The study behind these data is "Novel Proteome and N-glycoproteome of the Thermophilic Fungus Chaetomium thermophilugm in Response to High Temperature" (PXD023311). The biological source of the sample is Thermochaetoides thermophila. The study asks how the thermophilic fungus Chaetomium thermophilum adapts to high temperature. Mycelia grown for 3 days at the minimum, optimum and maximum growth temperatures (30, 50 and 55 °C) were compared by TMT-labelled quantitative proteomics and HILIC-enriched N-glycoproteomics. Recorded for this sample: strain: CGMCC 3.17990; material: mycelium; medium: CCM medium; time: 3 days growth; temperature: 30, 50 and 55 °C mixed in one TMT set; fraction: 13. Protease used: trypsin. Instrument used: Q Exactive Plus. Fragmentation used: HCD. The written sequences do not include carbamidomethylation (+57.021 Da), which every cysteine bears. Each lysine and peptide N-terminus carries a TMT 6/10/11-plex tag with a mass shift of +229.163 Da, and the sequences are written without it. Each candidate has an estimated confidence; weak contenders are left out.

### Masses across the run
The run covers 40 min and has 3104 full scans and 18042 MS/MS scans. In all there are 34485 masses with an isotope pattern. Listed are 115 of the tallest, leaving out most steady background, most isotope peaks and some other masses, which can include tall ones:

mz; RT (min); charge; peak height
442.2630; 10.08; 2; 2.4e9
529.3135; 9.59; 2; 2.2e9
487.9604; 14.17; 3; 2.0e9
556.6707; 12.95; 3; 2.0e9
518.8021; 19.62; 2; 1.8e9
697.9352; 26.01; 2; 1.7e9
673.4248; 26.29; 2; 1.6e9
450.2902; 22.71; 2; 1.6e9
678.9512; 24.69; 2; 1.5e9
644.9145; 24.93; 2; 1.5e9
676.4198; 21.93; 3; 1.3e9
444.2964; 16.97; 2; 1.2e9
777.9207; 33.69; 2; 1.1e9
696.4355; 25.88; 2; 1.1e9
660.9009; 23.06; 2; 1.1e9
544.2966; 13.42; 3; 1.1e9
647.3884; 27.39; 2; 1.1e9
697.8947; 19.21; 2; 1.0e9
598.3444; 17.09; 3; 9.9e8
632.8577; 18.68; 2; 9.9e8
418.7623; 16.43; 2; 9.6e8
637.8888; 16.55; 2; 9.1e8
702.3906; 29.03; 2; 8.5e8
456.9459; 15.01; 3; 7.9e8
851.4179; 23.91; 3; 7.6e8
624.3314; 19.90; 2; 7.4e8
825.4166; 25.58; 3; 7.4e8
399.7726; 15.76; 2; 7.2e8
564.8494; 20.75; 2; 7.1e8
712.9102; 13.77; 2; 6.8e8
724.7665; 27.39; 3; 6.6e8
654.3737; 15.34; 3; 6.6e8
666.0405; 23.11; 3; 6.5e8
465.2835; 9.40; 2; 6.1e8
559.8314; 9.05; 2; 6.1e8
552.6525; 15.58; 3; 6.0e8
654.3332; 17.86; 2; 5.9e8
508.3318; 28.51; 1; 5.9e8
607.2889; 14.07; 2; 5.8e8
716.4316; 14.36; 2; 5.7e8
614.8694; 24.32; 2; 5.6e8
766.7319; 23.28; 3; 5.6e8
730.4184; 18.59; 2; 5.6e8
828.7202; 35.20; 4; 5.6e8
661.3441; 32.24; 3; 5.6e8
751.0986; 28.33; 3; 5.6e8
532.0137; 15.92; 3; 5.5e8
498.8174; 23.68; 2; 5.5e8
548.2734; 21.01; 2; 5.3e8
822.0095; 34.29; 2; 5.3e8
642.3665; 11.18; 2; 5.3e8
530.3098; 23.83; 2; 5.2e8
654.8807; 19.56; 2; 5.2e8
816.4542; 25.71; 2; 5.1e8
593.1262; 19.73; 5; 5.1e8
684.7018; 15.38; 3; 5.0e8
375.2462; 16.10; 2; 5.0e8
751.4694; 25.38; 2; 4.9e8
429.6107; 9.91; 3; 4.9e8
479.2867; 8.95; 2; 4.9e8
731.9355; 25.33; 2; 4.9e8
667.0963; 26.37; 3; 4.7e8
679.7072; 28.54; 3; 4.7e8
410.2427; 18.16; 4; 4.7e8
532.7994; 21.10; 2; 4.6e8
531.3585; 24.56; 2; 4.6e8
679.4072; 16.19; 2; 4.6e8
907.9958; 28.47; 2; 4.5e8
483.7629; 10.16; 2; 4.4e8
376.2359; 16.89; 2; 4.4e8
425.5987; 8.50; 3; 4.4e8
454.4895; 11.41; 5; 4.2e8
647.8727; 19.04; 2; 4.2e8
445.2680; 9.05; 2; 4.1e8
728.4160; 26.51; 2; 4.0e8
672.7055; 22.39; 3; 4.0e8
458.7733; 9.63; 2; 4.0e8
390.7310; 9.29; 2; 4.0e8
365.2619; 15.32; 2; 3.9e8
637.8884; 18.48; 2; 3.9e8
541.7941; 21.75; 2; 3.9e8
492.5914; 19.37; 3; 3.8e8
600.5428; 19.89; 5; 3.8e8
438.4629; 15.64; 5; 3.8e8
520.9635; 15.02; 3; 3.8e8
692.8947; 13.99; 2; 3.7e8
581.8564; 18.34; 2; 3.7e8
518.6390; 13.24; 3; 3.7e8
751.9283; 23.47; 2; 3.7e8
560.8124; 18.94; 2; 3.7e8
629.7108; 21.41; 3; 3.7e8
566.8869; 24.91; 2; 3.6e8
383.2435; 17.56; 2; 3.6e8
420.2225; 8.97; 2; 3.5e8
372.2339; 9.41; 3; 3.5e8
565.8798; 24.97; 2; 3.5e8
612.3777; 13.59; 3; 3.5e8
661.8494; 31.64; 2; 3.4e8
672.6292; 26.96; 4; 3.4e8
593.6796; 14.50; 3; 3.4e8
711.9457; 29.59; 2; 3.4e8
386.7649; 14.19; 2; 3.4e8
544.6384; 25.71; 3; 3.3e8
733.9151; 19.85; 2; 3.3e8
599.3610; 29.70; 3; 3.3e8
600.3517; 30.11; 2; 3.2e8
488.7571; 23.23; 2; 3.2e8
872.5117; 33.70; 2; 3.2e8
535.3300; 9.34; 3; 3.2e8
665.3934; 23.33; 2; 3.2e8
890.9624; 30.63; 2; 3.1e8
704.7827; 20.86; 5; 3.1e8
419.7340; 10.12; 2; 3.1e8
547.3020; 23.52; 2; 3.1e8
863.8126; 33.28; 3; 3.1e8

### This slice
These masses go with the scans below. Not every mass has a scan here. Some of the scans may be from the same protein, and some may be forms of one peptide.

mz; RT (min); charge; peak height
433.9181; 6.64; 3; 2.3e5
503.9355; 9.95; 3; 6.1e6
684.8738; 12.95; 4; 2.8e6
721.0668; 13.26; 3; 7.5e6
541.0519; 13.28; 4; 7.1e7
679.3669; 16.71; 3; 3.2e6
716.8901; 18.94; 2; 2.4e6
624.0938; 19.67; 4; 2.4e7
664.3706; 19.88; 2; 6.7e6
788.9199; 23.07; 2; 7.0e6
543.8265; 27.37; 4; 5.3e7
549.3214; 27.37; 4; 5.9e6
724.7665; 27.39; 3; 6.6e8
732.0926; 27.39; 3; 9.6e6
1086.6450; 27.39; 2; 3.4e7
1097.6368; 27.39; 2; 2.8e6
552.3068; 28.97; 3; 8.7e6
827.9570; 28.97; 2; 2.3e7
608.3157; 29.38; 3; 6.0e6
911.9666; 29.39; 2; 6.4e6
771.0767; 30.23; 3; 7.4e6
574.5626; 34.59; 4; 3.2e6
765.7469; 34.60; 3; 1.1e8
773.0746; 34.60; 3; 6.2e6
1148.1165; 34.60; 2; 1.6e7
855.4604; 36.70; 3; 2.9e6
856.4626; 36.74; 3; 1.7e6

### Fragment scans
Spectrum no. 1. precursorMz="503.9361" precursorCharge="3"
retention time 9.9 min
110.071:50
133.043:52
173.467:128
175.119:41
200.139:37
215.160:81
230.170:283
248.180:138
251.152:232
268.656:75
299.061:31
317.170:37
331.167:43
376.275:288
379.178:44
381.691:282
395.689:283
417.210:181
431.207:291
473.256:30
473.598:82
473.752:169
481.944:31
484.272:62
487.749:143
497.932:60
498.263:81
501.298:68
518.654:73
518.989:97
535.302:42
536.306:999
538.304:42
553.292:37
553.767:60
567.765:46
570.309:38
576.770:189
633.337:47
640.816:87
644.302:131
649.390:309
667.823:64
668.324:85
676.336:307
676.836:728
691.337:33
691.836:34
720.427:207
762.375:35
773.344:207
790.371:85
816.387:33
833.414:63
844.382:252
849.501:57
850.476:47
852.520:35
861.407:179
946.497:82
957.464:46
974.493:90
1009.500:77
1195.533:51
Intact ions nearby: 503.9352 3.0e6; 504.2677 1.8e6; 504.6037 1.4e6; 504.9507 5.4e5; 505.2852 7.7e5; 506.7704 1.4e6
What each peak is: y1 at 376.275; y2 at 536.306; y2^2+ at 268.656; y3 at 649.390; y4 at 720.427; y6 at 1009.500; b2 at 501.298; b2^2+ at 251.152; b3^2+ at 331.167; b4 at 790.371; b4^2+ at 395.689; b5 at 861.407; b5^2+ at 431.207; b6 at 974.493; b6^2+ at 487.749; b7^2+ at 567.765; y7-18^2+ at 553.767; b2-17 at 484.272; b3-17 at 644.302; b4-17 at 773.344; b5-17 at 844.382; b6-17 at 957.464; a3 at 633.337; a4 at 762.375; a5 at 833.414; a6 at 946.497; prec-18^3+ at 497.932; prec-17^3+ at 498.263; imm(C(cam)) at 133.043; cleaved tag at 230.170
Assignment: RDCEAICK
Conf.: almost certain, 99%
Protein: homocitrate synthase (CTHT_0044760, G0S969, Chaetomium thermophilum)

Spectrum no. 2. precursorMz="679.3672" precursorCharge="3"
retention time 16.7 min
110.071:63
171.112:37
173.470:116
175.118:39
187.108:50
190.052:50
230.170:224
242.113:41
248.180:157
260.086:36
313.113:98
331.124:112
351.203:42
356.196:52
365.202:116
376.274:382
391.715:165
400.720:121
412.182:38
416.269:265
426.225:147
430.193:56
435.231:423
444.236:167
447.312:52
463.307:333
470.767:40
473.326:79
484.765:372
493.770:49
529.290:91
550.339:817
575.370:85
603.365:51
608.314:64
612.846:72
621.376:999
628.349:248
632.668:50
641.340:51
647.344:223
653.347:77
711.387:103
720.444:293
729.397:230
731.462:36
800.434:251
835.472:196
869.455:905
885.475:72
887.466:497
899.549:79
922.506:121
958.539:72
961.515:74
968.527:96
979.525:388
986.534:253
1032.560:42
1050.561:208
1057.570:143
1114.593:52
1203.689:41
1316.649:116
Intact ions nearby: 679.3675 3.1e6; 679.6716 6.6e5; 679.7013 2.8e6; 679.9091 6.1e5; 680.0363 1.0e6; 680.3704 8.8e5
What each peak is: y1 at 376.274; y2 at 463.307; y3 at 550.339; y4 at 621.376; y5 at 720.444; y6 at 835.472; y7 at 922.506; y8 at 979.525; y9 at 1050.561; b2 at 416.269; b4 at 628.349; b5 at 729.397; b6 at 800.434; b7 at 887.466; b8 at 986.534; b9 at 1057.570; b10 at 1114.593; b12 at 1316.649; y4-18 at 603.365; y8-18 at 961.515; y9-18 at 1032.560; b5-18 at 711.387; b7-18 at 869.455; b8-18 at 968.527; a8 at 958.539; internal VA at 171.112; internal SV at 187.108; internal GSD at 260.086; internal AGSD at 331.124; cleaved tag at 230.170
Assignment: SVPDTASVAGSDVASSK
Conf.: almost certain, 99%
Protein: Oxidoreductase-like protein (CTHT_0023920, G0S533, Chaetomium thermophilum)

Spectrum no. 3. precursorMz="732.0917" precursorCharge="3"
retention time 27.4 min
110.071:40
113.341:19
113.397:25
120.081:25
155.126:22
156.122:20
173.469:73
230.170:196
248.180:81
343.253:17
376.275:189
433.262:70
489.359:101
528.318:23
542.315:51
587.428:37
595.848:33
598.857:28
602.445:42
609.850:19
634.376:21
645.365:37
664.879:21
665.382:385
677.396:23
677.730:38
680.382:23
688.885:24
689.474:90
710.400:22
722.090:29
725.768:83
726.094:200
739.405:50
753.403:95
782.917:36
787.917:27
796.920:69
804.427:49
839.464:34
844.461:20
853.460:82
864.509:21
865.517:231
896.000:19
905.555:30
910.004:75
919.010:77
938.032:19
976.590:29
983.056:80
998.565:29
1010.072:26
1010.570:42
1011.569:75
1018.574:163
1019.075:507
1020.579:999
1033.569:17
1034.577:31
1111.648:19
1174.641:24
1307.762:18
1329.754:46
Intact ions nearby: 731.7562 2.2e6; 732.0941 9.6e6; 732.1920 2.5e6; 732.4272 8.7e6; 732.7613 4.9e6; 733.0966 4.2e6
What each peak is: nothing assigned
Assignment: none found

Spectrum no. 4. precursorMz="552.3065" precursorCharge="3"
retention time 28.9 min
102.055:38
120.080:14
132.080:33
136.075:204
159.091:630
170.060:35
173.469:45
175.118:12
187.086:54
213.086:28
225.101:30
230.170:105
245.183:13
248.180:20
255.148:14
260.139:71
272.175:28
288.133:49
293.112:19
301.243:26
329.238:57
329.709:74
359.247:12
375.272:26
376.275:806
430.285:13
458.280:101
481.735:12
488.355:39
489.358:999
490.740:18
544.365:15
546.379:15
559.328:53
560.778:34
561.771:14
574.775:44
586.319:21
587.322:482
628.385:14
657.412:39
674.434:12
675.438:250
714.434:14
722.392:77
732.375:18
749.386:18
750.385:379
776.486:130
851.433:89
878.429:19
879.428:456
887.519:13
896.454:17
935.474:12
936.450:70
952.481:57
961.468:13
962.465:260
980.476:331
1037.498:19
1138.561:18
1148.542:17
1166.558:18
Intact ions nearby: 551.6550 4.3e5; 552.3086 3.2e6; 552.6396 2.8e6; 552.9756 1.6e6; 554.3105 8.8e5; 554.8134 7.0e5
What each peak is: y1 at 376.275; y2 at 489.358; y2^2+ at 245.183; y3 at 675.438; y4 at 776.486; b1 at 329.238; b2 at 458.280; b3 at 587.322; b4 at 750.385; b5 at 879.428; b6 at 980.476; b7 at 1166.558; y1-17 at 359.247; y3-17^2+ at 329.709; y5-18 at 887.519; b4-18 at 732.375; b6-18 at 962.465; b7-18 at 1148.542; a1 at 301.243; a2 at 430.285; a3 at 559.328; a4 at 722.392; a5 at 851.433; a6 at 952.481; a7 at 1138.561; internal TW-28 at 260.139; internal TW at 288.133; internal EY at 293.112; imm(E) at 102.055; imm(Y) at 136.075; imm(W) at 159.091; cleaved tag at 230.170
Assignment: VEEYETWLK
Conf.: almost certain, 99%
Protein: Arsenite methyltransferase (CTHT_0041800, G0SAC6, Chaetomium thermophilum)

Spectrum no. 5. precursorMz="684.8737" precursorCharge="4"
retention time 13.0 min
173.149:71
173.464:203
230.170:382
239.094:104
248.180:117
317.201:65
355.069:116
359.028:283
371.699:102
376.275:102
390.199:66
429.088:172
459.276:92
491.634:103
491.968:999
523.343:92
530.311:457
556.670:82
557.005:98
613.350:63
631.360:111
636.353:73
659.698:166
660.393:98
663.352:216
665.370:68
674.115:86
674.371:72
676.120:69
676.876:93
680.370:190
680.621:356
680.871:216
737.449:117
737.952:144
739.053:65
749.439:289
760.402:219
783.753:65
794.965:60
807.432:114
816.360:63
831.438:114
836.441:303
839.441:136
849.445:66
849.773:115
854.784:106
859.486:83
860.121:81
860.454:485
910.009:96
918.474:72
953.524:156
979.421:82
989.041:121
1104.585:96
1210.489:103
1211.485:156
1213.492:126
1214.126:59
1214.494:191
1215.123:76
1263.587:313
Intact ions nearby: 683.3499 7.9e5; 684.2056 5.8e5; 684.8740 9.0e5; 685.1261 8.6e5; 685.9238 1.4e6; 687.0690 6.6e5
What each peak is: nothing assigned
Assignment: unassigned

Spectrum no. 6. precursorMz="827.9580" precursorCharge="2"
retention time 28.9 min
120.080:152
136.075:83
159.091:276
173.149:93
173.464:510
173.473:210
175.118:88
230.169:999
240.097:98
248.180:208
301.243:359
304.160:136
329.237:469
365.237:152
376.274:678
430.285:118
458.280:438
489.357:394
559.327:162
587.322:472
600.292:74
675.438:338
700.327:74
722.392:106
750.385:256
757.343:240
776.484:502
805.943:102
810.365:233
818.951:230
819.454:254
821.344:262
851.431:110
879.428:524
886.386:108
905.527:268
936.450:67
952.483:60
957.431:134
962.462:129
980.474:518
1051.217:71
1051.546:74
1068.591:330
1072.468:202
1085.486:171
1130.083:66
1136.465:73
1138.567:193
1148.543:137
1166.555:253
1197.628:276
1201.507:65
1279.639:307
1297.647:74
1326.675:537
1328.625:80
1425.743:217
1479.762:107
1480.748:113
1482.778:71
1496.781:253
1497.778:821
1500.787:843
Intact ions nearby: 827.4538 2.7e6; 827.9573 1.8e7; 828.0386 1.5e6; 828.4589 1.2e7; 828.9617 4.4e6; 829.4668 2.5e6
The same neutral mass as scan 4, in a different charge state and at about the same time. The peaks in common include that scan's b4, b5, b6, b7, y1, y2, y3 and y4.
What each peak is: y1 at 376.274; y2 at 489.357; y3 at 675.438; y4 at 776.484; y5 at 905.527; y6 at 1068.591; y7 at 1197.628; y8 at 1326.675; b1 at 329.237; b2 at 458.280; b3 at 587.322; b4 at 750.385; b5 at 879.428; b6 at 980.474; b7 at 1166.555; b8 at 1279.639; b6-18 at 962.462; b7-18 at 1148.543; a1 at 301.243; a2 at 430.285; a3 at 559.327; a4 at 722.392; a5 at 851.431; a6 at 952.483; prec-18^2+ at 818.951; imm(Y) at 136.075; imm(W) at 159.091; cleaved tag at 230.169; prec-18^2+ isotope at 819.454
Assignment: VEEYETWLK
Conf.: almost certain, 99%
Protein: Arsenite methyltransferase (CTHT_0041800, G0SAC6, Chaetomium thermophilum)

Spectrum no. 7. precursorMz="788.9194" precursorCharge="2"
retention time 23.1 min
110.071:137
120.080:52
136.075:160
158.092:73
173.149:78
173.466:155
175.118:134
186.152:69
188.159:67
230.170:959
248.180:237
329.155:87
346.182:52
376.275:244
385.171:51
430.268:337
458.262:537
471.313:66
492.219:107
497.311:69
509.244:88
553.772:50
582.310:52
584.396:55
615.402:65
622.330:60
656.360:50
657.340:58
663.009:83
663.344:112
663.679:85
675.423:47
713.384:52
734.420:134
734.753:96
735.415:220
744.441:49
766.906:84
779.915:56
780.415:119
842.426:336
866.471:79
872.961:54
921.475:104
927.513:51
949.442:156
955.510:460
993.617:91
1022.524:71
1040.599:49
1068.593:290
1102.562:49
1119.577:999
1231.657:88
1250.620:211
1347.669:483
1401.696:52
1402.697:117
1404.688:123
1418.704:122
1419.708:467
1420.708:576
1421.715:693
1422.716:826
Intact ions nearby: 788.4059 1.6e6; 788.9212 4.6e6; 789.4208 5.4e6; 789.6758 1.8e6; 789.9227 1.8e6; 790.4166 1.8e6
What each peak is: y1 at 175.118; y4 at 346.182; y5 at 509.244; y6 at 622.330; y7 at 735.415; y9 at 921.475; y10 at 1022.524; y11 at 1119.577; y12 at 1250.620; b2 at 458.262; b4 at 656.360; b5 at 713.384; b6 at 842.426; b7 at 955.510; b8 at 1068.593; b9 at 1231.657; y1-17 at 158.092; y4-17 at 329.155; y5-17 at 492.219; a2 at 430.268; a7 at 927.513; a8 at 1040.599; prec-18^2+ at 779.915; internal PTGE at 385.171; imm(Y) at 136.075; cleaved tag at 230.170
Assignment: PMPTGELIYGGGR
Conf.: almost certain, 99%
Protein: FAD dependent oxidoreductase domain-containing protein (CTHT_0051260, G0SDC2, Chaetomium thermophilum)

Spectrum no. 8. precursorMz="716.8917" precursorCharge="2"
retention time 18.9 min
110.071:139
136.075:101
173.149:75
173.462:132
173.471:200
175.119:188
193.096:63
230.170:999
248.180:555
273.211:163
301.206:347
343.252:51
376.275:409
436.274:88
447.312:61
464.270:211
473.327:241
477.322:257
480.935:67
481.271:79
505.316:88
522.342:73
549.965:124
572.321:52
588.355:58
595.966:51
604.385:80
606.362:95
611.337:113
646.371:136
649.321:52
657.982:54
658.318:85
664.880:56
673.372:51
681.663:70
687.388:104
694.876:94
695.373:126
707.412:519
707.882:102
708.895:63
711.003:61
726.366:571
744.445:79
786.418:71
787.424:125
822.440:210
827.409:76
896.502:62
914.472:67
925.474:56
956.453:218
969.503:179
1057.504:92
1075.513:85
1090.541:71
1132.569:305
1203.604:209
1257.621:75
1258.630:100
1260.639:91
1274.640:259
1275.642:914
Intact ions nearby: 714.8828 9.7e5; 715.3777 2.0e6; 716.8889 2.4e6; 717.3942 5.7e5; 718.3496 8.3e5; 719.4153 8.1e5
What each peak is: y1 at 376.275; y2 at 477.322; y3 at 606.362; y4 at 707.412; y5 at 822.440; y6 at 969.503; y7 at 1132.569; b1 at 301.206; b2 at 464.270; b3 at 611.337; b4 at 726.366; b5 at 827.409; b6 at 956.453; b7 at 1057.504; y3-18 at 588.355; a1 at 273.211; a2 at 436.274; prec-18^2+ at 707.882; imm(Y) at 136.075; cleaved tag at 230.170
Assignment: AYFDTETK
Conf.: almost certain, 99%
Protein: homocitrate synthase (CTHT_0044760, G0S969, Chaetomium thermophilum)

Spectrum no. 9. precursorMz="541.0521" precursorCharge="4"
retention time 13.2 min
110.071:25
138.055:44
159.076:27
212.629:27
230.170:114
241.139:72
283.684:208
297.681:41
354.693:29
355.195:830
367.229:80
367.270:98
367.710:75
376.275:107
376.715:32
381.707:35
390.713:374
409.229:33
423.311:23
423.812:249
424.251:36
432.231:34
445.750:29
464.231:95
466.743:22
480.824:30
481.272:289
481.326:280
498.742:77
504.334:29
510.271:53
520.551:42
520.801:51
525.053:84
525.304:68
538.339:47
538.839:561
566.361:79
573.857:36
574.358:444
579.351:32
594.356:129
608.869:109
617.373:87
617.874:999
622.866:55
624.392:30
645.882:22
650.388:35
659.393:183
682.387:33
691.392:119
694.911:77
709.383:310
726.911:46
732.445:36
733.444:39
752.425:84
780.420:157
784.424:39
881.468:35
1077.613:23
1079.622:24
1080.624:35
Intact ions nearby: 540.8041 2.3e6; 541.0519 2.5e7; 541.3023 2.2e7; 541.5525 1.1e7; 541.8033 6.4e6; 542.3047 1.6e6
What each peak is: y1 at 376.275; y2^2+ at 367.270; y3^2+ at 423.812; y4^2+ at 481.326; y5^2+ at 538.839; y6^2+ at 574.358; y7^2+ at 617.874; y8^2+ at 691.392; y9^2+ at 726.911; y10^2+ at 784.424; b1 at 367.229; b2 at 424.251; b2^2+ at 212.629; b3 at 481.272; b3^2+ at 241.139; b4 at 594.356; b4^2+ at 297.681; b5 at 709.383; b5^2+ at 355.195; b6 at 780.420; b6^2+ at 390.713; b7^2+ at 464.231; y7-18^2+ at 608.869; y8-64^2+ at 659.393; y8-18^2+ at 682.387; y9-64^2+ at 694.911; b6-18^2+ at 381.707; b8-18^2+ at 498.742; a4 at 566.361; a6 at 752.425; prec-64^4+ at 525.053; internal SA at 159.076; imm(H) at 110.071; cleaved tag at 230.170; prec-64^4+ isotope at 525.304
Assignment: HGGIDAM[+15.9949]SADDLKK
Conf.: almost certain, 99%
Protein: Ribosomal protein (CTHT_0023560, G0S4Z9, Chaetomium thermophilum)

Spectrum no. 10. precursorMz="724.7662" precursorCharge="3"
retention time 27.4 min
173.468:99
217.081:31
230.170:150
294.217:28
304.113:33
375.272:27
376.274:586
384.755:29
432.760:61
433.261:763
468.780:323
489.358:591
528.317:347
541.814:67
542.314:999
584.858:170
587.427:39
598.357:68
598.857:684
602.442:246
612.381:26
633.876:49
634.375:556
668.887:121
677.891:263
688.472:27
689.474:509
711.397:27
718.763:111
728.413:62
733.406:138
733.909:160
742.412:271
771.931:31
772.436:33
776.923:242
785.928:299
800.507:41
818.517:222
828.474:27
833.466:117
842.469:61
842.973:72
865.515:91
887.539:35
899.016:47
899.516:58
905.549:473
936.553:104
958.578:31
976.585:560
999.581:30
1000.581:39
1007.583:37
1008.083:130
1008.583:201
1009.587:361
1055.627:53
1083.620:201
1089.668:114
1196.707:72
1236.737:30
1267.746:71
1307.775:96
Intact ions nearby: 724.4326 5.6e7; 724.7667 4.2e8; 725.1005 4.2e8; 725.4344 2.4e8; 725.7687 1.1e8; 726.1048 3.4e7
What each peak is: y1 at 376.274; y2 at 489.358; y3 at 602.442; y4 at 689.474; y5 at 818.517; y6 at 905.549; y7 at 976.585; y8 at 1089.668; y9 at 1236.737; y10 at 1307.775; b1 at 587.427; b1^2+ at 294.217; b3 at 865.515; b3^2+ at 433.261; b4 at 936.553; b4^2+ at 468.780; b5 at 1083.620; b5^2+ at 542.314; b6 at 1196.707; b6^2+ at 598.857; b7 at 1267.746; b7^2+ at 634.375; b8^2+ at 677.891; b9^2+ at 742.412; b10^2+ at 785.928; b11^2+ at 842.469; b12^2+ at 899.016; y5-18 at 800.507; y6-18 at 887.539; y7-18 at 958.578; b8-18^2+ at 668.887; b9-18^2+ at 733.406; b10-18^2+ at 776.923; b11-18^2+ at 833.466; a5 at 1055.627; prec-18^3+ at 718.763; internal SE at 217.081; internal SES at 304.113; cleaved tag at 230.170; b9-18^2+ isotope at 733.909; b11^2+ isotope at 842.973; b12^2+ isotope at 899.516
Assignment: KYDAFIASESLIK
Conf.: almost certain, 99%
Protein: Ribosomal protein (CTHT_0023560, G0S4Z9, Chaetomium thermophilum)

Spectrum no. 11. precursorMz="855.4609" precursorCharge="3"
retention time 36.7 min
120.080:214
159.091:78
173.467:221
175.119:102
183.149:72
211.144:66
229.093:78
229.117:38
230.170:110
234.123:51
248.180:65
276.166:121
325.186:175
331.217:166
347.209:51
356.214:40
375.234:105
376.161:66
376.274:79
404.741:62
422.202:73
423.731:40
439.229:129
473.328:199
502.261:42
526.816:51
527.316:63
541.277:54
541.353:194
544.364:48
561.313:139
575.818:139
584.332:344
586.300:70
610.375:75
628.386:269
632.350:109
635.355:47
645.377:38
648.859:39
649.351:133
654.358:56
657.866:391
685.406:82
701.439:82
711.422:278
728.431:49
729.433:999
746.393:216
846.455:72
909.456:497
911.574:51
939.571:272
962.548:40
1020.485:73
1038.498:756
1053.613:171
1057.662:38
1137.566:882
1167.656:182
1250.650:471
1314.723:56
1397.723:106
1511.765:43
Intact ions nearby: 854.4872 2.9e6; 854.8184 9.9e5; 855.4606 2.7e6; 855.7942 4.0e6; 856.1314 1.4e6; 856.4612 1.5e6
What each peak is: y1 at 175.119; y2 at 276.166; y3 at 375.234; y4 at 561.313; y5 at 632.350; y6 at 746.393; y7 at 909.456; y8 at 1038.498; y9 at 1137.566; y10 at 1250.650; y11 at 1397.723; y12 at 1511.765; b1 at 331.217; b3 at 541.353; b4 at 628.386; b5 at 729.433; b7 at 939.571; b8 at 1053.613; b9 at 1167.656; b10 at 1314.723; y8-18 at 1020.485; b4-18 at 610.375; b5-18 at 711.422; a5 at 701.439; a7 at 911.574; internal PL-28 at 183.149; internal PL at 211.144; internal NN at 229.093; internal VE at 229.117; internal PLN at 325.186; internal NNF at 376.161; internal PLNN at 439.229; internal PLNNF at 586.300; imm(F) at 120.080; imm(W) at 159.091; cleaved tag at 230.170
Assignment: TPLSTPLNNFLVEYNAWVTR
Conf.: almost certain, 99%
Protein: Methyltransferase domain-containing protein (CTHT_0068510, G0SH32, Chaetomium thermophilum)

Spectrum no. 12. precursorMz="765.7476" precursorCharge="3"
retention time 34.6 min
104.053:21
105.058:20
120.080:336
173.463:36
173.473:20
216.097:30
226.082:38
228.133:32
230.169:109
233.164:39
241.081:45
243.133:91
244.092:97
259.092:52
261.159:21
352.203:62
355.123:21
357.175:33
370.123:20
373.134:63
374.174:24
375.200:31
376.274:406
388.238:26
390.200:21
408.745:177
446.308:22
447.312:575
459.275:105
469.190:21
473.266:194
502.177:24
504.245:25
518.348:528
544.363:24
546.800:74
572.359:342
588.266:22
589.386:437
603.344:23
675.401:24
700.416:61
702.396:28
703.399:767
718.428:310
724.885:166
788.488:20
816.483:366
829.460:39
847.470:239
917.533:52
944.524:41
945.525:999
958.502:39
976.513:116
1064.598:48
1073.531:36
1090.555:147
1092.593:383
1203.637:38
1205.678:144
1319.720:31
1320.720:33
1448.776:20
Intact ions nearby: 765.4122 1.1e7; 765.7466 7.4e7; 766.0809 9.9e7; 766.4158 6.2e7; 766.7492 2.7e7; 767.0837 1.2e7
What each peak is: y1 at 376.274; y2 at 447.312; y3 at 518.348; y4 at 589.386; y5 at 718.428; y6 at 847.470; y7 at 976.513; y8 at 1090.555; y9 at 1203.637; b2 at 388.238; b3 at 459.275; b4 at 572.359; b5 at 703.399; b6 at 816.483; b7 at 945.525; b8 at 1092.593; b9 at 1205.678; b10 at 1319.720; y5-18 at 700.416; y6-18 at 829.460; y7-18 at 958.502; y8-17 at 1073.531; a4 at 544.363; a5 at 675.401; a6 at 788.488; a7 at 917.533; a8 at 1064.598; internal NE-28 at 216.097; internal NE-18 at 226.082; internal LN at 228.133; internal FL-28 at 233.164; internal EE-18 at 241.081; internal LE at 243.133; internal NE at 244.092; internal EE at 259.092; internal FL at 261.159; internal NEE-18 at 355.123; internal LNE at 357.175; internal NEE at 373.134; internal MLE at 374.174; internal FLN at 375.200; internal LEF at 390.200; internal NEEE at 502.177; internal EFLN at 504.245; imm(M) at 104.053; imm(F) at 120.080; cleaved tag at 230.169; b10 isotope at 1320.720
Assignment: SAALMLEFLNEEEAAAK
Conf.: almost certain, 99%
Protein: homoisocitrate dehydrogenase (CTHT_0055150, G0SBX6, Chaetomium thermophilum)

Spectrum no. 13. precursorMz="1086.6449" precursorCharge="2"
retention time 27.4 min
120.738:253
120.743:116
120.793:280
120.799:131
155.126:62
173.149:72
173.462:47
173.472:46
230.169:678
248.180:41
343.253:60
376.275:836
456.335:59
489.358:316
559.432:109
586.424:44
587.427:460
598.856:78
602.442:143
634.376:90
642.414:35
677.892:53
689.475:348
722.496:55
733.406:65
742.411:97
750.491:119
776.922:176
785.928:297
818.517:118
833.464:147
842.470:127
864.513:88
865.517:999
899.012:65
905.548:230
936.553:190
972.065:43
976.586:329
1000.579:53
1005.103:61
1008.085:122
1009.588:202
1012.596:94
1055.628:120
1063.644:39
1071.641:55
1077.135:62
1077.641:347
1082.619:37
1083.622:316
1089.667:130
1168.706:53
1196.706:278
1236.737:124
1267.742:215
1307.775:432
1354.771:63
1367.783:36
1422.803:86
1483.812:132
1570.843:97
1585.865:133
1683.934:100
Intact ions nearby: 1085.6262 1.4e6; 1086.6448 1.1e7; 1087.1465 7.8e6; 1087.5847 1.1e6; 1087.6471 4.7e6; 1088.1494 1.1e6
The same neutral mass as scan 10, at another charge and at about the same time. The peaks in common include scan 10's y3, y4, y5, y6, y7, y8, y9 and y10.
What each peak is: y1 at 376.275; y2 at 489.358; y3 at 602.442; y4 at 689.475; y5 at 818.517; y6 at 905.548; y7 at 976.586; y8 at 1089.667; y9 at 1236.737; y10 at 1307.775; y11 at 1422.803; y12 at 1585.865; b1 at 587.427; b2 at 750.491; b3 at 865.517; b4 at 936.553; b5 at 1083.622; b6 at 1196.706; b6^2+ at 598.856; b7 at 1267.742; b7^2+ at 634.376; b8 at 1354.771; b8^2+ at 677.892; b9 at 1483.812; b9^2+ at 742.411; b10 at 1570.843; b10^2+ at 785.928; b11 at 1683.934; b11^2+ at 842.470; b12^2+ at 899.012; b9-18^2+ at 733.406; b10-18^2+ at 776.922; b11-18^2+ at 833.464; a1 at 559.432; a2 at 722.496; a5 at 1055.628; a6 at 1168.706; prec-18^2+ at 1077.641; cleaved tag at 230.169
Assignment: KYDAFIASESLIK
Conf.: almost certain, 99%
Protein: Ribosomal protein (CTHT_0023560, G0S4Z9, Chaetomium thermophilum)

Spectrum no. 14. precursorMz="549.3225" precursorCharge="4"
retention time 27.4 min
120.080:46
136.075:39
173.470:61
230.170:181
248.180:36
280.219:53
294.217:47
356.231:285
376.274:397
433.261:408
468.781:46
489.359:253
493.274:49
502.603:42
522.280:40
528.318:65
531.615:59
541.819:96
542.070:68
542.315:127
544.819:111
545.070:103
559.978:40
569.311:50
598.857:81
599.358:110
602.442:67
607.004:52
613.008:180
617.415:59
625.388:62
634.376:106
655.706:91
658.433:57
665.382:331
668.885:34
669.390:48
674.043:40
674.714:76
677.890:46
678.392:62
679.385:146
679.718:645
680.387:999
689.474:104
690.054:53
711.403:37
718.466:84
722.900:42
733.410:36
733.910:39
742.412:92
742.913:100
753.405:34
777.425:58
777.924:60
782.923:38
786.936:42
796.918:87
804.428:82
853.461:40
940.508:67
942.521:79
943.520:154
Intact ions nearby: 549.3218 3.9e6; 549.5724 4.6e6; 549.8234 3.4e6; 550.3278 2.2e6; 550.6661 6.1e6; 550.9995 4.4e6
Relative to scan 10, the neutral mass is about 21.98 Da heavier. The peaks in common include that scan's b5^2+, b6^2+, b7^2+, b8^2+, y1, y2, y3 and y4. Shifted by that mass, divided by the ion's charge: that scan's b9^2+ to 753.405, b10^2+ to 796.918, b11^2+ to 853.461.
What each peak is: y1 at 376.274; y2 at 489.359; y3 at 602.442; y4 at 689.474; y10^2+ at 665.382; y11^2+ at 722.900; y12^2+ at 804.428; b1^2+ at 294.217; b3^2+ at 433.261; b4^2+ at 468.781; b5^2+ at 542.315; b6^2+ at 598.857; b7^2+ at 634.376; b8^2+ at 677.890; b9^2+ at 753.405; b10^2+ at 796.918; b11^2+ at 853.461; b8-18^2+ at 668.885; prec-18^4+ at 544.819; prec-17^4+ at 545.070; imm(F) at 120.080; imm(Y) at 136.075; cleaved tag at 230.170; b6^2+ isotope at 599.358; b8-18^2+ isotope at 669.390; b8^2+ isotope at 678.392
Assignment: KYDAFIASESLIK, carrying a sodium ion in place of a proton (+21.982 Da) at an undetermined site
Conf.: highly likely, 90%
Protein: Ribosomal protein (CTHT_0023560, G0S4Z9, Chaetomium thermophilum)

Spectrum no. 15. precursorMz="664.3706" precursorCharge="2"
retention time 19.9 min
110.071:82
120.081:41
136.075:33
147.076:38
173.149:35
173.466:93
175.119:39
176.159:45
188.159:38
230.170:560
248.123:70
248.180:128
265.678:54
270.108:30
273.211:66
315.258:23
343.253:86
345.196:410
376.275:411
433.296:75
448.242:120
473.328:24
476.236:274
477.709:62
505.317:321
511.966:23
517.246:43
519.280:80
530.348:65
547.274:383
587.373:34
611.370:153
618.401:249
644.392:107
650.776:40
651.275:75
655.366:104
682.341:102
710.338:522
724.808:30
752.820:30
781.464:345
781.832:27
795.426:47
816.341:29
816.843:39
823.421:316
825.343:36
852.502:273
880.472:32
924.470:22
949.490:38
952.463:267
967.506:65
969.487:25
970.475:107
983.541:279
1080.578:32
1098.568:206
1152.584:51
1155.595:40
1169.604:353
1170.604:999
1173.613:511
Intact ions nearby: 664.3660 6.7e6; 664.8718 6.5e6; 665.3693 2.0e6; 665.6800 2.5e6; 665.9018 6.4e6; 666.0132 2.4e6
What each peak is: y1 at 376.275; y2 at 505.317; y3 at 618.401; y4 at 781.464; y5 at 852.502; y6 at 983.541; b1 at 345.196; b2 at 476.236; b3 at 547.274; b4 at 710.338; b5 at 823.421; b6 at 952.463; a2 at 448.242; a3 at 519.280; a4 at 682.341; a5 at 795.426; a6 at 924.470; prec-18^2+ at 655.366; imm(Y) at 136.075; cleaved tag at 230.170
Assignment: DMAYIEK
Conf.: almost certain, 99%
Protein: homocitrate synthase (CTHT_0044760, G0S969, Chaetomium thermophilum)

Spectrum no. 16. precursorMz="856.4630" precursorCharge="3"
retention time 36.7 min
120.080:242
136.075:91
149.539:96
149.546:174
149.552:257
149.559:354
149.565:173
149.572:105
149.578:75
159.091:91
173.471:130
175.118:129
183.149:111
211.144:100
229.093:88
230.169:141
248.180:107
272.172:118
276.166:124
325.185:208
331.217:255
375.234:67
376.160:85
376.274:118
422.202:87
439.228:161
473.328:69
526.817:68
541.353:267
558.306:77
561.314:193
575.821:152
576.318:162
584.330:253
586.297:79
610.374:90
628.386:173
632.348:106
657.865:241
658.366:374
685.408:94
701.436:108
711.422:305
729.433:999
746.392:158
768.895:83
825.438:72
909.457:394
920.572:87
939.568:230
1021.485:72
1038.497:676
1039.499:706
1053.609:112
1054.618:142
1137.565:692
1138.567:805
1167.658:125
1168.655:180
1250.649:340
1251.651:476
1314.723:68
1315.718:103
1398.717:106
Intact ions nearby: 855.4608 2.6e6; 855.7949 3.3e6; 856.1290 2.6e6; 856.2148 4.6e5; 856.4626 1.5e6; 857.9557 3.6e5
What each peak is: y1 at 175.118; y2 at 276.166; y3 at 375.234; y4 at 561.314; y5 at 632.348; y6 at 746.392; y7 at 909.457; y8 at 1038.497; y9 at 1137.565; y10 at 1250.649; b1 at 331.217; b3 at 541.353; b4 at 628.386; b5 at 729.433; b7 at 939.568; b8 at 1053.609; b9 at 1167.658; b10 at 1314.723; b4-18 at 610.374; b5-18 at 711.422; a5 at 701.436; internal PL-28 at 183.149; internal PL at 211.144; internal NN at 229.093; internal PLN at 325.185; internal NNF at 376.160; internal PLNN at 439.228; internal PLNNF at 586.297; imm(F) at 120.080; imm(Y) at 136.075; imm(W) at 159.091; cleaved tag at 230.169; y8 isotope at 1039.499; b8 isotope at 1054.618; y9 isotope at 1138.567; b9 isotope at 1168.655; y10 isotope at 1251.651; b10 isotope at 1315.718
Assignment: TPLSTPLNNFLVEYNAWVTR with an M+3 precursor
Conf.: almost certain, 99%
Protein: Methyltransferase domain-containing protein (CTHT_0068510, G0SH32, Chaetomium thermophilum)

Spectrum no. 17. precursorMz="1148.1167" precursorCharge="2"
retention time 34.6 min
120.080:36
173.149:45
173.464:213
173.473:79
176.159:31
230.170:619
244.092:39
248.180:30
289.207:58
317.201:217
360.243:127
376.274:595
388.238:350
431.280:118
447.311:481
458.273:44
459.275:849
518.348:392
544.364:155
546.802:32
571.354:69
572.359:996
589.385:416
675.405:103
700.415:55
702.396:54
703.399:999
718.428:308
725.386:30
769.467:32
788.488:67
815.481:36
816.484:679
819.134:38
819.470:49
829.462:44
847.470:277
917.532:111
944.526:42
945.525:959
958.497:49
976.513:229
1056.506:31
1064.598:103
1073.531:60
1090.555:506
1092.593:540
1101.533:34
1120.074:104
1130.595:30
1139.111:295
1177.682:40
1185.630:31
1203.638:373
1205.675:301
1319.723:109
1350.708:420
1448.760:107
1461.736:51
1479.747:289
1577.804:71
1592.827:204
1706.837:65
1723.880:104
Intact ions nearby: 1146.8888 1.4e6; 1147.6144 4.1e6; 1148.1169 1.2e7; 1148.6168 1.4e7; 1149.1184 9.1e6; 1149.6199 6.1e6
The same neutral mass as scan 12, at another charge and at about the same time. The peaks in common include that scan's y2, y3, y4, y5, y6, y7, y8 and y9.
What each peak is: y1 at 376.274; y2 at 447.311; y3 at 518.348; y4 at 589.385; y5 at 718.428; y6 at 847.470; y7 at 976.513; y8 at 1090.555; y9 at 1203.638; y10 at 1350.708; y11 at 1479.747; y12 at 1592.827; y13 at 1723.880; b1 at 317.201; b2 at 388.238; b3 at 459.275; b4 at 572.359; b5 at 703.399; b6 at 816.484; b7 at 945.525; b8 at 1092.593; b9 at 1205.675; b10 at 1319.723; b11 at 1448.760; b12 at 1577.804; b13 at 1706.837; y5-18 at 700.415; y6-18 at 829.462; y7-18 at 958.497; y8-17 at 1073.531; y9-18 at 1185.630; y11-18 at 1461.736; a1 at 289.207; a2 at 360.243; a3 at 431.280; a4 at 544.364; a5 at 675.405; a6 at 788.488; a7 at 917.532; a8 at 1064.598; a9 at 1177.682; prec-18^2+ at 1139.111; internal NE at 244.092; imm(F) at 120.080; cleaved tag at 230.170
Assignment: SAALMLEFLNEEEAAAK
Conf.: almost certain, 99%
Protein: homoisocitrate dehydrogenase (CTHT_0055150, G0SBX6, Chaetomium thermophilum)

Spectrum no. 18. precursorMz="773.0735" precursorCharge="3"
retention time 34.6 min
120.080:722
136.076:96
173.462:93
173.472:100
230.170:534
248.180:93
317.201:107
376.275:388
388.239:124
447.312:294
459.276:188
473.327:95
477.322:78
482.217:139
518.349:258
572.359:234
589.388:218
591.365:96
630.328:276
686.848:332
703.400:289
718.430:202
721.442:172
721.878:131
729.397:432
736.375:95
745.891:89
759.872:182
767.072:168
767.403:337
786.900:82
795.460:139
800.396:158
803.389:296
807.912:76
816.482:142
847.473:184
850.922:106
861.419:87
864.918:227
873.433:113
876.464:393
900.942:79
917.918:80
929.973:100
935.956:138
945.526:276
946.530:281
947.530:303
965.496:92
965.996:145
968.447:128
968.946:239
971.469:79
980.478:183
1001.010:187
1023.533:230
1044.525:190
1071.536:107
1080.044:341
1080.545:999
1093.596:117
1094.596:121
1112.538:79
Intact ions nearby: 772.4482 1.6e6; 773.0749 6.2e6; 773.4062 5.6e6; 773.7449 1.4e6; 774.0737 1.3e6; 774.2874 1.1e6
Against scan 12, this peptide measures about 21.98 Da heavier. Shared peaks include that scan's b6, b7, y1, y2, y3, y4, y5 and y6. Moved by the same mass: scan 12's y8 to 1112.538.
What each peak is: y1 at 376.275; y2 at 447.312; y3 at 518.349; y4 at 589.388; y5 at 718.430; y6 at 847.473; y8 at 1112.538; y10^2+ at 686.848; y12^2+ at 807.912; y13^2+ at 873.433; y14^2+ at 929.973; y15^2+ at 965.496; y16^2+ at 1001.010; b1 at 317.201; b2 at 388.239; b3 at 459.276; b4 at 572.359; b5 at 703.400; b6 at 816.482; b7 at 945.526; y7-18 at 980.478; y13-17^2+ at 864.918; prec-18^3+ at 767.072; prec-17^3+ at 767.403; imm(F) at 120.080; cleaved tag at 230.170; b7 isotope at 946.530; b7 2nd isotope at 947.530; y15^2+ isotope at 965.996
Assignment: SAALMLEFLNEEEAAAK with a sodium ion in place of a proton (+21.982 Da) (unlocalised)
Conf.: highly likely, 90%
Protein: homoisocitrate dehydrogenase (CTHT_0055150, G0SBX6, Chaetomium thermophilum)

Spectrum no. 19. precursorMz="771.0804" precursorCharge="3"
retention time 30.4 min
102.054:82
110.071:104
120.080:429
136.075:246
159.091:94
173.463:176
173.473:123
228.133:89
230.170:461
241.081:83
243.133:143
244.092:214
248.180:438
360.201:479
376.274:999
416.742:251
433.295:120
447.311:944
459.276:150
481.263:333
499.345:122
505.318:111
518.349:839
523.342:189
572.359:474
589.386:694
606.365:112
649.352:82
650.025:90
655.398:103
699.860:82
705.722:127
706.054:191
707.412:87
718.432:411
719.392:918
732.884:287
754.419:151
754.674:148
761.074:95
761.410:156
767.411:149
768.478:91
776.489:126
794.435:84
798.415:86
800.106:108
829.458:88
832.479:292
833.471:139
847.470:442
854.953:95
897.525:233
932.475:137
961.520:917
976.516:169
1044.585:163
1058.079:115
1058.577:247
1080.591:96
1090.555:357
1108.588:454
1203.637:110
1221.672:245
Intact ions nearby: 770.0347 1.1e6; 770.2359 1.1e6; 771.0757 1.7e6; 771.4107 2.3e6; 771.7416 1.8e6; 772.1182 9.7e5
Against scan 12, the neutral mass is about 16.00 Da heavier. Shared peaks include that scan's y2, y3, y4, y5, y6, y7, y8 and y9. Moved by the same mass: scan 12's b5 to 719.392, b6 to 832.479, b7 to 961.520, b8 to 1108.588, b9 to 1221.672.
What each peak is: y1 at 376.274; y2 at 447.311; y3 at 518.349; y4 at 589.386; y5 at 718.432; y6 at 847.470; y7 at 976.516; y8 at 1090.555; y9 at 1203.637; b3 at 459.276; b4 at 572.359; b5 at 719.392; b6 at 832.479; b7 at 961.520; b8 at 1108.588; b9 at 1221.672; y6-18 at 829.458; b5-64 at 655.398; b6-64 at 768.478; b7-64 at 897.525; b8-64 at 1044.585; a8 at 1080.591; internal LN at 228.133; internal LE at 243.133; internal NE at 244.092; imm(E) at 102.054; imm(F) at 120.080; cleaved tag at 230.170
Assignment: SAALM[+15.9949]LEFLNEEEAAAK
Conf.: almost certain, 99%
Protein: homoisocitrate dehydrogenase (CTHT_0055150, G0SBX6, Chaetomium thermophilum)

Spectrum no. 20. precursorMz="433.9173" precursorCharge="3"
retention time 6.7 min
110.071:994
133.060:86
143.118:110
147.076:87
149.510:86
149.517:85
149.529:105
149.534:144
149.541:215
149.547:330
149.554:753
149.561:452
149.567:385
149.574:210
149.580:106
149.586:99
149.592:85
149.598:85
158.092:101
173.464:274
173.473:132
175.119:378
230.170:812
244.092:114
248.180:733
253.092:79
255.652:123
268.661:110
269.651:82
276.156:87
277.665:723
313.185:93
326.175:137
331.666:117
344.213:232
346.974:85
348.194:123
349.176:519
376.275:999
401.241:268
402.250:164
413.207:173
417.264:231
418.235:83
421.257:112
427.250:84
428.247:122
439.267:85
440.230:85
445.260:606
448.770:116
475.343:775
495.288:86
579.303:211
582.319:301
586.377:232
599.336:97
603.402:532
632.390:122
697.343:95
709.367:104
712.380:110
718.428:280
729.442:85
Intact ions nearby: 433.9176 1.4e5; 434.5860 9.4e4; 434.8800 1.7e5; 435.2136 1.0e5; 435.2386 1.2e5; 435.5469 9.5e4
What each peak is: y1 at 376.275; y2 at 475.343; y3 at 603.402; y4 at 718.428; y5^2+ at 428.247; b1 at 344.213; b2 at 445.260; b3 at 582.319; b4 at 697.343; b4^2+ at 349.176; b5^2+ at 413.207; y3-17 at 586.377; b2-18 at 427.250; a2 at 417.264; imm(H) at 110.071; cleaved tag at 230.170
Assignment: NTHN[+0.9840]QVK
Conf.: almost certain, 99%
Protein: Class E vacuolar protein-sorting machinery protein HSE1 (CTHT_0042300, G0SAH4, Chaetomium thermophilum)

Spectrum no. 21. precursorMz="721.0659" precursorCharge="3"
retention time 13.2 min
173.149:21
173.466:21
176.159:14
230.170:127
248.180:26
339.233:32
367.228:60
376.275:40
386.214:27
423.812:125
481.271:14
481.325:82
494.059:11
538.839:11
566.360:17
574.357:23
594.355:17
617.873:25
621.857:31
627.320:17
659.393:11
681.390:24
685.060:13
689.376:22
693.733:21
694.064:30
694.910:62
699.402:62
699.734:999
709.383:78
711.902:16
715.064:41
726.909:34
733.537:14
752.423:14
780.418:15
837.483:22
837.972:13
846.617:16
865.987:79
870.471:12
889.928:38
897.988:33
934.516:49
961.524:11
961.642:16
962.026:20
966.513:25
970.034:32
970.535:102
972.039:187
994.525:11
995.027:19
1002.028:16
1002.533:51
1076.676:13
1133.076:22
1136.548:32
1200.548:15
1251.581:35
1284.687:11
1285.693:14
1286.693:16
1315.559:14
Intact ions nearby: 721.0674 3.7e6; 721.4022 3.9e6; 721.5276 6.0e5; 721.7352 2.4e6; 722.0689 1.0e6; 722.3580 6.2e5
Same neutral mass as scan 9, in a different charge state and at about the same time. Shared peaks include that scan's b6, y1, y3^2+, y4^2+, y5^2+, y6^2+, y7^2+ and y9^2+.
What each peak is: y1 at 376.275; y2 at 733.537; y3 at 846.617; y3^2+ at 423.812; y4 at 961.642; y4^2+ at 481.325; y5 at 1076.676; y5^2+ at 538.839; y6^2+ at 574.357; y7^2+ at 617.873; y9^2+ at 726.909; y13^2+ at 897.988; b1 at 367.228; b3 at 481.271; b4 at 594.355; b5 at 709.383; b6 at 780.418; b10 at 1200.548; y9-64^2+ at 694.910; y13-64^2+ at 865.987; b10-64 at 1136.548; b11-64 at 1251.581; a1 at 339.233; a4 at 566.360; a5 at 681.390; a6 at 752.423; prec-64^3+ at 699.734; prec-18^3+ at 715.064; cleaved tag at 230.170
Assignment: HGGIDAM[+15.9949]SADDLKK
Conf.: almost certain, 99%
Protein: Ribosomal protein (CTHT_0023560, G0S4Z9, Chaetomium thermophilum)

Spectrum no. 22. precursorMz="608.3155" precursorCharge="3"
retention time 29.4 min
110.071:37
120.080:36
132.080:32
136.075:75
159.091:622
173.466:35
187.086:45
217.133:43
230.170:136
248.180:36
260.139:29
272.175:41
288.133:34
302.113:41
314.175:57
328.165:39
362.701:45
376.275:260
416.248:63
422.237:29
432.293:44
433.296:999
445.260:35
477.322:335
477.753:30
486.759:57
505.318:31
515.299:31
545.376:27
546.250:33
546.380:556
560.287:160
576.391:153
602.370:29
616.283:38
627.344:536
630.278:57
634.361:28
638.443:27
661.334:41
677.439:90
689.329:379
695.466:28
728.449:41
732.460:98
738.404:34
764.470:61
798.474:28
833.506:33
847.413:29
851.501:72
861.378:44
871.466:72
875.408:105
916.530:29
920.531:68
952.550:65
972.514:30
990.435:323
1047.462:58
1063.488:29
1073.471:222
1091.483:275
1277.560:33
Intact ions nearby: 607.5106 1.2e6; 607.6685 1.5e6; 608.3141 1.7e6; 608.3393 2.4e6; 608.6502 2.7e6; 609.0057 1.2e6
What each peak is: y1 at 376.275; y2 at 433.296; y3 at 546.380; y4 at 732.460; y5 at 833.506; b2 at 445.260; b3 at 560.287; b4 at 689.329; b5 at 875.408; b6 at 990.435; b7 at 1091.483; b8 at 1277.560; b7-18 at 1073.471; a4 at 661.334; a5 at 847.413; a7 at 1063.488; internal TW-28 at 260.139; internal TW at 288.133; internal WD at 302.113; imm(W) at 159.091; cleaved tag at 230.170
Assignment: SQDEWDTWIGK
Conf.: almost certain, 99%
Protein: Methyltransferase domain-containing protein (CTHT_0068510, G0SH32, Chaetomium thermophilum)
Probably co-isolated: WPNPFTSSTVTK/3 at m/z 608.34, with y2 at 477.322; y3 at 576.391; b3 at 627.344; y4 at 677.439; y5 at 764.470; y6 at 851.501; b5 at 871.466; y7 at 952.550; b6 at 972.514

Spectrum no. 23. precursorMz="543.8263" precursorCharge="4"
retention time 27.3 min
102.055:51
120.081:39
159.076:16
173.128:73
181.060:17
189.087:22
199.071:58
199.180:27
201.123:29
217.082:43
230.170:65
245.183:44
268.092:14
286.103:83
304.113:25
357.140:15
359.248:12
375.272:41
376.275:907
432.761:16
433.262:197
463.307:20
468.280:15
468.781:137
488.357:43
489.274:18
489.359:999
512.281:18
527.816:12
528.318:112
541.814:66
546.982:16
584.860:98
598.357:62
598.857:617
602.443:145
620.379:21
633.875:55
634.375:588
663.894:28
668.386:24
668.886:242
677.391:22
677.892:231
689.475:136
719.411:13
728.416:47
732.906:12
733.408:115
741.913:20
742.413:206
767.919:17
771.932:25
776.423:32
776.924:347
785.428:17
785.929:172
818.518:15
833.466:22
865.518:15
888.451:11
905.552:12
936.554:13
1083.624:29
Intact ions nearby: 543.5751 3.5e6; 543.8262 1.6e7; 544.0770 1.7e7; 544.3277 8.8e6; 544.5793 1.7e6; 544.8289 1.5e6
Same neutral mass as scan 10, in a different charge state and at about the same time. The peaks in common include scan 10's b9^2+, b10^2+, y1, y2, y3, y4, y5 and y6.
What each peak is: y1 at 376.275; y2 at 489.359; y2^2+ at 245.183; y3 at 602.443; y4 at 689.475; y5 at 818.518; y6 at 905.552; b3 at 865.518; b3^2+ at 433.262; b4 at 936.554; b4^2+ at 468.781; b5 at 1083.624; b6^2+ at 598.857; b7^2+ at 634.375; b8^2+ at 677.892; b9^2+ at 742.413; b10^2+ at 785.929; y1-17 at 359.248; b8-18^2+ at 668.886; b9-18^2+ at 733.408; b10-18^2+ at 776.924; b11-18^2+ at 833.466; internal AS at 159.076; internal SL-28 at 173.128; internal SE-28 at 189.087; internal SE-18 at 199.071; internal SL at 201.123; internal SE at 217.082; internal SES-18 at 286.103; internal SES at 304.113; imm(E) at 102.055; imm(F) at 120.081; cleaved tag at 230.170
Assignment: KYDAFIASESLIK
Conf.: almost certain, 99%
Protein: Ribosomal protein (CTHT_0023560, G0S4Z9, Chaetomium thermophilum)

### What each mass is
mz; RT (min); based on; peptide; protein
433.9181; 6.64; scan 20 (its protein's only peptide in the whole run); NTHN[+0.9840]QVK; Class E vacuolar protein-sorting machinery protein HSE1 (G0SAH4) (rests on one peptide)
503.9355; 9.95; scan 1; RDCEAICK; homocitrate synthase (G0S969)
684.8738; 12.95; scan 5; unlabelled; -
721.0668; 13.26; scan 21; HGGIDAM[+15.9949]SADDLKK; Ribosomal protein (G0S4Z9)
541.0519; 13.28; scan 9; HGGIDAM[+15.9949]SADDLKK; Ribosomal protein (G0S4Z9)
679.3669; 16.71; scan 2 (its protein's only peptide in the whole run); SVPDTASVAGSDVASSK; Oxidoreductase-like protein (G0S533) (rests on one peptide)
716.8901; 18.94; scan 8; AYFDTETK; homocitrate synthase (G0S969)
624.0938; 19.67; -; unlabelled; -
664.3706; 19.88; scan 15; DMAYIEK; homocitrate synthase (G0S969)
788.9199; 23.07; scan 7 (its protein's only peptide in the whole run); PMPTGELIYGGGR; FAD dependent oxidoreductase domain-containing protein (G0SDC2) (rests on one peptide)
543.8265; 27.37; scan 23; KYDAFIASESLIK; Ribosomal protein (G0S4Z9)
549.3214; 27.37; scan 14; KYDAFIASESLIK + a sodium ion in place of a proton (+21.982 Da) (site open); Ribosomal protein (G0S4Z9)
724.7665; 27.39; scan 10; KYDAFIASESLIK; Ribosomal protein (G0S4Z9)
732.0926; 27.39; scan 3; unlabelled; -
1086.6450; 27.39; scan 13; KYDAFIASESLIK; Ribosomal protein (G0S4Z9)
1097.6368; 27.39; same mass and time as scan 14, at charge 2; KYDAFIASESLIK with a sodium ion in place of a proton (+21.982 Da); the site is not settled; Ribosomal protein (G0S4Z9)
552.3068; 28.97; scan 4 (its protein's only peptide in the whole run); VEEYETWLK; Arsenite methyltransferase (G0SAC6) (rests on one peptide)
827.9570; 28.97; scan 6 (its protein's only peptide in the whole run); VEEYETWLK; Arsenite methyltransferase (G0SAC6) (rests on one peptide)
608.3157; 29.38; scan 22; SQDEWDTWIGK; Methyltransferase domain-containing protein (G0SH32)
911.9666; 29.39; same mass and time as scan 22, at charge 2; SQDEWDTWIGK; Methyltransferase domain-containing protein (G0SH32)
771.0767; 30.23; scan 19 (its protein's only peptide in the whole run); SAALM[+15.9949]LEFLNEEEAAAK; homoisocitrate dehydrogenase (G0SBX6) (rests on one peptide)
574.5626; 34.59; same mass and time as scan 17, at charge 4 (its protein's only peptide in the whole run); SAALMLEFLNEEEAAAK; homoisocitrate dehydrogenase (G0SBX6) (rests on one peptide)
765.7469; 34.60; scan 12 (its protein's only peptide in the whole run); SAALMLEFLNEEEAAAK; homoisocitrate dehydrogenase (G0SBX6) (rests on one peptide)
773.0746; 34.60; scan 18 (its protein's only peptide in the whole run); SAALMLEFLNEEEAAAK with a sodium ion in place of a proton (+21.982 Da); the site is not settled; homoisocitrate dehydrogenase (G0SBX6) (rests on one peptide)
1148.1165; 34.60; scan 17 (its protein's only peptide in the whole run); SAALMLEFLNEEEAAAK; homoisocitrate dehydrogenase (G0SBX6) (rests on one peptide)
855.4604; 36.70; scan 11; TPLSTPLNNFLVEYNAWVTR; Methyltransferase domain-containing protein (G0SH32)
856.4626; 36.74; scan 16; TPLSTPLNNFLVEYNAWVTR with an M+3 precursor; Methyltransferase domain-containing protein (G0SH32)

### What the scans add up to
- Scans 1, 8 and 15: 3 peptides of homocitrate synthase (CTHT_0044760, G0S969, Chaetomium thermophilum). These scans cover residues 55-62, 90-97 and 144-150 of its 437 residues.
- Scans 9, 10, 13, 14, 21 and 23: 2 peptides of Ribosomal protein (CTHT_0023560, G0S4Z9, Chaetomium thermophilum). These scans cover residues 79-92 and 106-118 of its 217 residues.
- Scans 11, 16 and 22: 2 peptides of Methyltransferase domain-containing protein (CTHT_0068510, G0SH32, Chaetomium thermophilum). These scans cover residues 520-539 and 655-665 of its 692 residues.